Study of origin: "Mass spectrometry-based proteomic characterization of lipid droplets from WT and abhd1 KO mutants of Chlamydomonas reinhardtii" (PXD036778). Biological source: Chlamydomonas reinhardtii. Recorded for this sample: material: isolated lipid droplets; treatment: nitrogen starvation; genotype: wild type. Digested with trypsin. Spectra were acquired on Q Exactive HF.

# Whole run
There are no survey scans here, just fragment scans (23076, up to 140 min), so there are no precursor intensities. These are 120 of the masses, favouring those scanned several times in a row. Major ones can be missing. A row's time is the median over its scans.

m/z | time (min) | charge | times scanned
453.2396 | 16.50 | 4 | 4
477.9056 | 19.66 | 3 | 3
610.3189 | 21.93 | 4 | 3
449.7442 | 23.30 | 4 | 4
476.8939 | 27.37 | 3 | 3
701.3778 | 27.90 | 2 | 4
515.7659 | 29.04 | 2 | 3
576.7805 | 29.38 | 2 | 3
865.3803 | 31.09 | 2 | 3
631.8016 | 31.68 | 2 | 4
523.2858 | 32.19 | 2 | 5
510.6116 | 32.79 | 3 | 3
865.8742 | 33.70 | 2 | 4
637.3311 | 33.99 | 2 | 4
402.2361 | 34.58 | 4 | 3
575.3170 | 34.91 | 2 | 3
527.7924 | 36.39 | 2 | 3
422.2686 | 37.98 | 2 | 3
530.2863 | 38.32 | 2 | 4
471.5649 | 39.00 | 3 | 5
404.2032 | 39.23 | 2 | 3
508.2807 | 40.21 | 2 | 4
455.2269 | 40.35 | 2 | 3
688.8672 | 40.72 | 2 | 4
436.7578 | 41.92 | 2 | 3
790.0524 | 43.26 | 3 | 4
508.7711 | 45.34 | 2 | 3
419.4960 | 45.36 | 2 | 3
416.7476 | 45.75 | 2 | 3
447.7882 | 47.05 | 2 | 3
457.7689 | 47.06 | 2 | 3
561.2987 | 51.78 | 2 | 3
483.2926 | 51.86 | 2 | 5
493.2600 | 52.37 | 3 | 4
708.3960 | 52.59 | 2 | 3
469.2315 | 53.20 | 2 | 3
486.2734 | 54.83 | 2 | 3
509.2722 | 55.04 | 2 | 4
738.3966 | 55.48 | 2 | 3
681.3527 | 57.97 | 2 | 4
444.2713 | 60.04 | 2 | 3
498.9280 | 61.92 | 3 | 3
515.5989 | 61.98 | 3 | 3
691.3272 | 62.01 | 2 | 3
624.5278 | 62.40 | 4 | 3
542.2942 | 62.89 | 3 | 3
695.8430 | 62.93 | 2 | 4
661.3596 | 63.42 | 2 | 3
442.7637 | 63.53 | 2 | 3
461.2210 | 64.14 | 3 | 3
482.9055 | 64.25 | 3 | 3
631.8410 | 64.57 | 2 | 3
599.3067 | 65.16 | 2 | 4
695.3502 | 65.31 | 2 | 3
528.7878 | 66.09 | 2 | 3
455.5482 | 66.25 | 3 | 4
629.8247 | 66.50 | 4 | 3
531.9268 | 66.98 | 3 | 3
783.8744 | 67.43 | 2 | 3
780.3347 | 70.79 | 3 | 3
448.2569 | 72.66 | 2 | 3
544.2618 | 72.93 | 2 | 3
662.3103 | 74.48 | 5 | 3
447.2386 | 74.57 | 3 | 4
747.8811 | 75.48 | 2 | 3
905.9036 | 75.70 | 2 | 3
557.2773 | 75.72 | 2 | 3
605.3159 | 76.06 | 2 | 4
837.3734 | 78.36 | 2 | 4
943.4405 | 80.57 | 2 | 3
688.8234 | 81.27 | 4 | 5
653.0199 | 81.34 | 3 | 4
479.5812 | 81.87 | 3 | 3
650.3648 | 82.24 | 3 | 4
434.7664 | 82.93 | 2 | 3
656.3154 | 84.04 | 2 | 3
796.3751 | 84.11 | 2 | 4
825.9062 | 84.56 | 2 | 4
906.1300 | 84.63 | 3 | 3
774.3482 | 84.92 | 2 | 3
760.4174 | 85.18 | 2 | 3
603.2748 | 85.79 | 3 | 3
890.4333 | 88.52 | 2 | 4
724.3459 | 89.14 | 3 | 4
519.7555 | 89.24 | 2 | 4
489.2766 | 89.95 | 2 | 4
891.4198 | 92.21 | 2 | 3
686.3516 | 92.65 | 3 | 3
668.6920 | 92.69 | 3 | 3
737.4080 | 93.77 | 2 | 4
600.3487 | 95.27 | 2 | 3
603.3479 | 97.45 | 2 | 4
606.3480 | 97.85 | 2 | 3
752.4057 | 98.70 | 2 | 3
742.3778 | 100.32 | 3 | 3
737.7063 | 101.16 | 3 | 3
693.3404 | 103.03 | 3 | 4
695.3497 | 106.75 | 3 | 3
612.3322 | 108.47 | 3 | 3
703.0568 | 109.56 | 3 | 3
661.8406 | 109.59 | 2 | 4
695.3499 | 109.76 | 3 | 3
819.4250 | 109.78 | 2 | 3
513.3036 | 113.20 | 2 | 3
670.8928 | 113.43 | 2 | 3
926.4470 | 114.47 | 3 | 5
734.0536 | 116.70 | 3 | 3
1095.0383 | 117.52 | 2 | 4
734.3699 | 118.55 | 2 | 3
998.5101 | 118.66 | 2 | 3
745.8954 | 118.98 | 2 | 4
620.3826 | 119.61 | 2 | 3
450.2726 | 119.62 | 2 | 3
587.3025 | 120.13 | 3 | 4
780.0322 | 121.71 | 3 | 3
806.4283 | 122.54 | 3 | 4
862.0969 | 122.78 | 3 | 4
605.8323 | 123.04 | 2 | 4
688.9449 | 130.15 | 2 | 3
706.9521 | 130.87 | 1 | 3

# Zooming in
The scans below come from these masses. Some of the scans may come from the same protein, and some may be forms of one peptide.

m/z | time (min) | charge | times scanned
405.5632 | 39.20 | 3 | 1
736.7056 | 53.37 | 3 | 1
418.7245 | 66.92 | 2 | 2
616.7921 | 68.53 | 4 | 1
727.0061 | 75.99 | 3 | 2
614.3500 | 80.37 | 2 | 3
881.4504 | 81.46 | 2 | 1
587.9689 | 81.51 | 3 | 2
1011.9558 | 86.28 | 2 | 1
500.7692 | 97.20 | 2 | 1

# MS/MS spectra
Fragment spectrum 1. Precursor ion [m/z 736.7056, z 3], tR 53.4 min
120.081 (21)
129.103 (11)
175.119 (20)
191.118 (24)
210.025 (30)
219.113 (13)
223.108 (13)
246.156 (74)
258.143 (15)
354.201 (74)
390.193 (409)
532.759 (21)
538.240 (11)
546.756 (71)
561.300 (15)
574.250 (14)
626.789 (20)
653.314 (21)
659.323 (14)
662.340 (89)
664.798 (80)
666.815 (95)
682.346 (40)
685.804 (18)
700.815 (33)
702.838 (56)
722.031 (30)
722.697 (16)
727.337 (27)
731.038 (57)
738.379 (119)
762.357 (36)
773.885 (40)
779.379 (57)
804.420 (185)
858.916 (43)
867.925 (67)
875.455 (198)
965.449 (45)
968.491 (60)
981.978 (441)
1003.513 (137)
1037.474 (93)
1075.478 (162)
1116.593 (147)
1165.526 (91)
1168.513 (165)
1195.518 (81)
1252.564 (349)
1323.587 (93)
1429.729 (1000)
Suggested sequence: SYTRRDPSELQAAATSVEAR
Assignment confidence: 99%
Ions assigned: 1429.729 is y14, 981.978 is b18^2, 390.193 is b6^2, 875.455 is y9, 804.420 is y8, 1075.478 is b9-17, 1116.593 is y11, 1003.513 is y10, 662.340 is y6, 246.156 is y2, 546.756 is b9^2, 867.925 is b16^2, 731.038 is p-17^3, 779.379 is b6, 702.838 is b12^2, 858.916 is b16-18^2, 773.885 is b14^2, 762.357 is b6-17, 175.119 is y1, 561.300 is y5, 223.108 is a2, 538.240 is b9-17^2

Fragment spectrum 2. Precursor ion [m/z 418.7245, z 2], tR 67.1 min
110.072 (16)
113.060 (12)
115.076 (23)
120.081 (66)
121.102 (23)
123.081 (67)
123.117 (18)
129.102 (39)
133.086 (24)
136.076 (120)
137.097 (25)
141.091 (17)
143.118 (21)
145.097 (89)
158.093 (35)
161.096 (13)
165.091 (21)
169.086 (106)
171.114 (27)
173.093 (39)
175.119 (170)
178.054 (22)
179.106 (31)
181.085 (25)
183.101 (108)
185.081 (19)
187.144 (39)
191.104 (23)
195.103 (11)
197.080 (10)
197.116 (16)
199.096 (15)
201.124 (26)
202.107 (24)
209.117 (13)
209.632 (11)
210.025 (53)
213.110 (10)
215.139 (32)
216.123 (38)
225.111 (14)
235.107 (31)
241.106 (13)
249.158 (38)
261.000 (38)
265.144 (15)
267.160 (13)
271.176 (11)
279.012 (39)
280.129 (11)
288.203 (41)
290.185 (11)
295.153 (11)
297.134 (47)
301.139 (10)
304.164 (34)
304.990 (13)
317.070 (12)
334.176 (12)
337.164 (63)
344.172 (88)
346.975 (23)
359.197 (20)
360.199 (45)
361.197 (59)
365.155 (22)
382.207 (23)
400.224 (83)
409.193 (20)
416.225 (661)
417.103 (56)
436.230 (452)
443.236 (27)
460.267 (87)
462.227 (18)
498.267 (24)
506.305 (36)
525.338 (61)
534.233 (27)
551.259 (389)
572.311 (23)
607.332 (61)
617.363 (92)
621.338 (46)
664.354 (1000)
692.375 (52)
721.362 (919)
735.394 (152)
Suggested sequence: TAGFVWR
Assignment confidence: 99%
Ions assigned: 664.354 is y5, 175.119 is y1, 735.394 is y6, 145.097 is a2, 344.172 is y2-17, 460.267 is y3, 120.081 is imm F, 607.332 is y4, 361.197 is y2, 173.093 is b2, 158.093 is y1-17, 304.164 is internal GFV, 443.236 is y3-17

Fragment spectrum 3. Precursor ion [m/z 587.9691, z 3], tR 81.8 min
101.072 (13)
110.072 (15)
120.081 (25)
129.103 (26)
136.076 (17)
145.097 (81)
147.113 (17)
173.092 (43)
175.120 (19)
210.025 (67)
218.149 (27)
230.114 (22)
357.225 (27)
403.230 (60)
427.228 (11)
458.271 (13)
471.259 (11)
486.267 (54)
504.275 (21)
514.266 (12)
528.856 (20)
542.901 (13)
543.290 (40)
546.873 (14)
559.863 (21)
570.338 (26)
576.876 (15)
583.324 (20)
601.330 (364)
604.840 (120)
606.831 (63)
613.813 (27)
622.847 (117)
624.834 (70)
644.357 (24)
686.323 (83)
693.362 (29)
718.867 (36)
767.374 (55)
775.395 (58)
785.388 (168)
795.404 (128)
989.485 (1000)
Suggested sequence: TAGFVWREVDPTGQAK
Assignment confidence: 99%
Ions assigned: 601.330 is y6, 795.404 is y14^2, 145.097 is a2, 403.230 is y4, 486.267 is y5-18, 173.092 is b2, 693.362 is y12^2, 218.149 is y2, 129.103 is y1-18, 120.081 is imm F, 230.114 is b3, 504.275 is y5, 583.324 is y6-18, 147.113 is y1, 101.072 is imm Q

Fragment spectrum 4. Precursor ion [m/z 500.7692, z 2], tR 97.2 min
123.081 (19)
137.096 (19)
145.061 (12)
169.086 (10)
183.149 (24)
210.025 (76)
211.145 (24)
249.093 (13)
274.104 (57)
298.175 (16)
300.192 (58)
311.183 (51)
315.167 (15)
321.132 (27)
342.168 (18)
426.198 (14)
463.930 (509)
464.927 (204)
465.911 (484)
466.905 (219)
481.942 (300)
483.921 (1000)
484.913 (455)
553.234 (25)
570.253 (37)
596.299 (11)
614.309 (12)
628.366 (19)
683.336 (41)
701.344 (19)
Suggested sequence: SGELGGLSPLA
Assignment confidence: 90%
Ions assigned: 300.192 is y3, 274.104 is b3, 683.336 is b8-18, 701.344 is b8, 426.198 is b5-18, 145.061 is b2, 614.309 is b7, 596.299 is b7-18

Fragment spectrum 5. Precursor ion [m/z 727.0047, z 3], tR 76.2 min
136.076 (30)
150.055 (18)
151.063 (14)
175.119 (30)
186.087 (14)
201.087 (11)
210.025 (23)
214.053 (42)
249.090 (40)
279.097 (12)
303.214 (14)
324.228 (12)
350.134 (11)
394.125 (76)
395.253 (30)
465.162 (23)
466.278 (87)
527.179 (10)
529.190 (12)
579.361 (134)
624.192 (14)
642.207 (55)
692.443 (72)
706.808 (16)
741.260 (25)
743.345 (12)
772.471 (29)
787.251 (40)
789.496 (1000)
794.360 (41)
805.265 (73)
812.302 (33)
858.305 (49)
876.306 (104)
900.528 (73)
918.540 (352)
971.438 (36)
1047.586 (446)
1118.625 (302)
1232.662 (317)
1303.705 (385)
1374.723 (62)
Suggested sequence: TM[Oxidation]YDDYAANAEEPIIYKR
Assignment confidence: 99%
Ions assigned: 789.496 is y6, 1047.586 is y8, 1303.705 is y11, 918.540 is y7, 1232.662 is y10, 1118.625 is y9, 579.361 is y4, 876.306 is b7, 466.278 is y3, 394.125 is internal YDD, 900.528 is y7-18, 805.265 is b6, 692.443 is y5, 1374.723 is y12, 642.207 is b5, 858.305 is b7-18, 787.251 is b6-18, 249.090 is b2, 136.076 is imm Y, 175.119 is y1, 395.253 is y6^2, 772.471 is y6-17, 465.162 is internal DDYA, 186.087 is internal AN, 303.214 is y2, 624.192 is b5-18, 279.097 is internal YD, 324.228 is internal PII, 201.087 is internal AE, 350.134 is internal DYA, 527.179 is b4

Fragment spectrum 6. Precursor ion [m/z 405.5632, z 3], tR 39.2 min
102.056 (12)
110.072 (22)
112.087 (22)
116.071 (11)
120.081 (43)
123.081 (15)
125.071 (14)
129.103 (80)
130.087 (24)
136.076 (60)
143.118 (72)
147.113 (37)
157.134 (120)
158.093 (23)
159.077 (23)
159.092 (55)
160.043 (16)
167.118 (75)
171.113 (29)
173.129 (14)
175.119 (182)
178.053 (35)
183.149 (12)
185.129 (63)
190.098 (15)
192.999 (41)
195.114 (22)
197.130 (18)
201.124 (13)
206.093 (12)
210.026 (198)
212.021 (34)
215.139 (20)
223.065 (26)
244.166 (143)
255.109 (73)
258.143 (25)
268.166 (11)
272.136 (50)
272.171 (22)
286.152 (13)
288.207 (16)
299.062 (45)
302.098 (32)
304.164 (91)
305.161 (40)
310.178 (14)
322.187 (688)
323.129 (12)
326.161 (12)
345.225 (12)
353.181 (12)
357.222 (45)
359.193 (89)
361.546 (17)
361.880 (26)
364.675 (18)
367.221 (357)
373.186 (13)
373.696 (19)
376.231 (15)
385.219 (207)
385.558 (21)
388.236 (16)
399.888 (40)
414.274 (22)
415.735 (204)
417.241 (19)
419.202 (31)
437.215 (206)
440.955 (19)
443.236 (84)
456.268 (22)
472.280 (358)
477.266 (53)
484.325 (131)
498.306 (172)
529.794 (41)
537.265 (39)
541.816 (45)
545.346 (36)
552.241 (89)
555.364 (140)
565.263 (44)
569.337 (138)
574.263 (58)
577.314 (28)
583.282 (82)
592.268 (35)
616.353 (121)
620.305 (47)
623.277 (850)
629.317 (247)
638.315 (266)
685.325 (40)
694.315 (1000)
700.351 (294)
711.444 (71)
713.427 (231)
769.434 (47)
Suggested sequence: DRIIAWRER
Assignment confidence: 99%
Ions assigned: 472.280 is y7^2, 367.221 is y8^3, 700.351 is y5-17, 629.317 is y4-17, 385.219 is b3, 415.735 is y6^2, 175.119 is y1, 498.306 is b4, 569.337 is b5, 304.164 is y2, 359.193 is y5^2, 443.236 is y3-17, 255.109 is b2-17, 159.092 is imm W, 272.136 is b2, 357.222 is a3, 541.816 is y8-17^2, 399.888 is p-17^3, 158.093 is y1-17, 112.087 is imm R-17, 456.268 is b7^2, 286.152 is y2-18, 102.056 is imm E
Likely interfering peptide: LAADDFR (2+, m/z 404.20): 185.129 is b2, 322.187 is y2, 437.215 is y3, 552.241 is y4, 623.277 is y5, 694.315 is y6

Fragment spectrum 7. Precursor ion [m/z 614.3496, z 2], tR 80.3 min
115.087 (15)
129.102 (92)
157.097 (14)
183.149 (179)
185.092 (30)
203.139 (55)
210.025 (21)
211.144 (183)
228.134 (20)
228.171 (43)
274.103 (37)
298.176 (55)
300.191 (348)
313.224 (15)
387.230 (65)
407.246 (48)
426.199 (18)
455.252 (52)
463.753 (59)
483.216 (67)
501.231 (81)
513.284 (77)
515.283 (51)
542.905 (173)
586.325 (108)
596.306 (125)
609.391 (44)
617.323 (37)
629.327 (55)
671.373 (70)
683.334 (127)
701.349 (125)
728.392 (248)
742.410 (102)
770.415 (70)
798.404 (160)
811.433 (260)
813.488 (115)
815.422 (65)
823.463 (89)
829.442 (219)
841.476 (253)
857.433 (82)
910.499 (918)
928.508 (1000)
Relative to scan 4, the neutral mass is about 227.16 Da heavier. Shared peaks include that scan's y3. Shifted by that mass: that scan's b7 to 841.476 (b9 here), b8 to 928.508 (b10 here).
Suggested sequence: VKSGELGGLSPLA
Assignment confidence: 99%
Ions assigned: 928.508 is b10, 910.499 is b10-18, 300.191 is y3, 841.476 is b9, 728.392 is b8, 211.144 is b2-17, 823.463 is b9-18, 513.284 is b11^2, 671.373 is b7, 298.176 is b3-17, 203.139 is y2, 228.171 is b2, 274.103 is internal SGE, 185.092 is internal SP, 228.134 is internal LGG, 157.097 is internal SP-28

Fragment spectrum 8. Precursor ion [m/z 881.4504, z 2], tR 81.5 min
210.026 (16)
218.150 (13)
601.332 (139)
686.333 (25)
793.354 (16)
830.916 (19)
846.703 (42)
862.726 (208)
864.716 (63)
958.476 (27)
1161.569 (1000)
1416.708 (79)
Suggested sequence: TAGFVWREVDPTGQAK
Assignment confidence: 90%
Ions assigned: 1161.569 is b10, 601.332 is y6, 218.150 is y2

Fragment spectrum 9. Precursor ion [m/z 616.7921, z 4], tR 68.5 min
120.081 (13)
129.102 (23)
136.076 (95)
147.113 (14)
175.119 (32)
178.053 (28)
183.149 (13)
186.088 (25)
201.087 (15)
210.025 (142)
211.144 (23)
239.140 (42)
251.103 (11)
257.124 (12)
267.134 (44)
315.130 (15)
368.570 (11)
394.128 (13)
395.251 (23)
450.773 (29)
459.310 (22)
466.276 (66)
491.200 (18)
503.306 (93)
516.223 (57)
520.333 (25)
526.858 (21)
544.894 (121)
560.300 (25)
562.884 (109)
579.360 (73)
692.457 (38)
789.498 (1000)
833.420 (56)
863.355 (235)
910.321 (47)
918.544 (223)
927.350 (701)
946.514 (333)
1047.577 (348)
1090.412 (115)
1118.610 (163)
Compared with scan 5, this peptide measures about 285.15 Da heavier. Shared peaks include that scan's y1, y3, y4, y6, y6^2, y7, y8 and y9. Moved by the same mass: that scan's b5 to 927.350 (b7 here), b6 to 1090.412 (b8 here).
Suggested sequence: ERTM[Oxidation]YDDYAANAEEPIIYKR
Assignment confidence: 99%
Ions assigned: 789.498 is y6, 927.350 is b7, 1047.577 is y8, 863.355 is b7-64, 918.544 is y7, 1118.610 is y9, 1090.412 is b8, 136.076 is imm Y, 579.360 is y4, 466.276 is y3, 516.223 is b4-18, 910.321 is b7-17, 175.119 is y1, 450.773 is y7-18^2, 186.088 is internal AN, 211.144 is internal PI, 395.251 is y6^2, 201.087 is internal AE, 315.130 is internal NAE, 183.149 is internal PI-28, 257.124 is internal AAN

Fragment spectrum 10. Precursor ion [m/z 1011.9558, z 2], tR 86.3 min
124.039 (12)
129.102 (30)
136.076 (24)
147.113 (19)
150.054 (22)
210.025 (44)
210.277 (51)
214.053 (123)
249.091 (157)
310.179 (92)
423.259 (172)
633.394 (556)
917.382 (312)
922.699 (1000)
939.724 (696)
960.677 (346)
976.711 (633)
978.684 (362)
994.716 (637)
Relative to scan 5, this peptide measures about 156.10 Da lighter. The peaks in common include that scan's b2. Moved by the same mass: scan 5's y2 to 147.113 (y1 here), y3 to 310.179 (y2 here), y4 to 423.259 (y3 here), y6 to 633.394 (y5 here).
Suggested sequence: TM[Oxidation]YDDYAANAEEPIIYK
Assignment confidence: 90%
Ions assigned: 633.394 is y5, 423.259 is y3, 249.091 is b2, 310.179 is y2, 129.102 is y1-18, 136.076 is imm Y, 147.113 is y1

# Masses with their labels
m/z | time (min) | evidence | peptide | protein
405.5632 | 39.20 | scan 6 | DRIIAWRER | Mitochondrial NADH:ubiquinone oxidoreductase 16 kDa subunit (Q6QAY0)
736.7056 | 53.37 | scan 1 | SYTRRDPSELQAAATSVEAR | Mitochondrial NADH:ubiquinone oxidoreductase 16 kDa subunit (Q6QAY0)
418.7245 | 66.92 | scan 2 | TAGFVWR | Mitochondrial NADH:ubiquinone oxidoreductase 16 kDa subunit (Q6QAY0)
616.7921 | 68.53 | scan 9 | ERTM[Oxidation]YDDYAANAEEPIIYKR | Mitochondrial NADH:ubiquinone oxidoreductase 16 kDa subunit (Q6QAY0)
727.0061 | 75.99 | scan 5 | TM[Oxidation]YDDYAANAEEPIIYKR | Mitochondrial NADH:ubiquinone oxidoreductase 16 kDa subunit (Q6QAY0)
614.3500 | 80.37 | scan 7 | VKSGELGGLSPLA | Mitochondrial NADH:ubiquinone oxidoreductase 16 kDa subunit (Q6QAY0)
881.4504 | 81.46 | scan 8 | TAGFVWREVDPTGQAK | Mitochondrial NADH:ubiquinone oxidoreductase 16 kDa subunit (Q6QAY0)
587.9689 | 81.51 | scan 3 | TAGFVWREVDPTGQAK | Mitochondrial NADH:ubiquinone oxidoreductase 16 kDa subunit (Q6QAY0)
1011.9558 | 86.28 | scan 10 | TM[Oxidation]YDDYAANAEEPIIYK | Mitochondrial NADH:ubiquinone oxidoreductase 16 kDa subunit (Q6QAY0)
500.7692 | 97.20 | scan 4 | SGELGGLSPLA | Mitochondrial NADH:ubiquinone oxidoreductase 16 kDa subunit (Q6QAY0)

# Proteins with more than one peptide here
- Scans 1, 2, 3, 4, 5, 6, 7, 8, 9 and 10: 9 peptides of Mitochondrial NADH:ubiquinone oxidoreductase 16 kDa subunit (CHLRE_08g378050v5, Q6QAY0). These scans cover residues 39-81 and 98-130 of its 130 residues.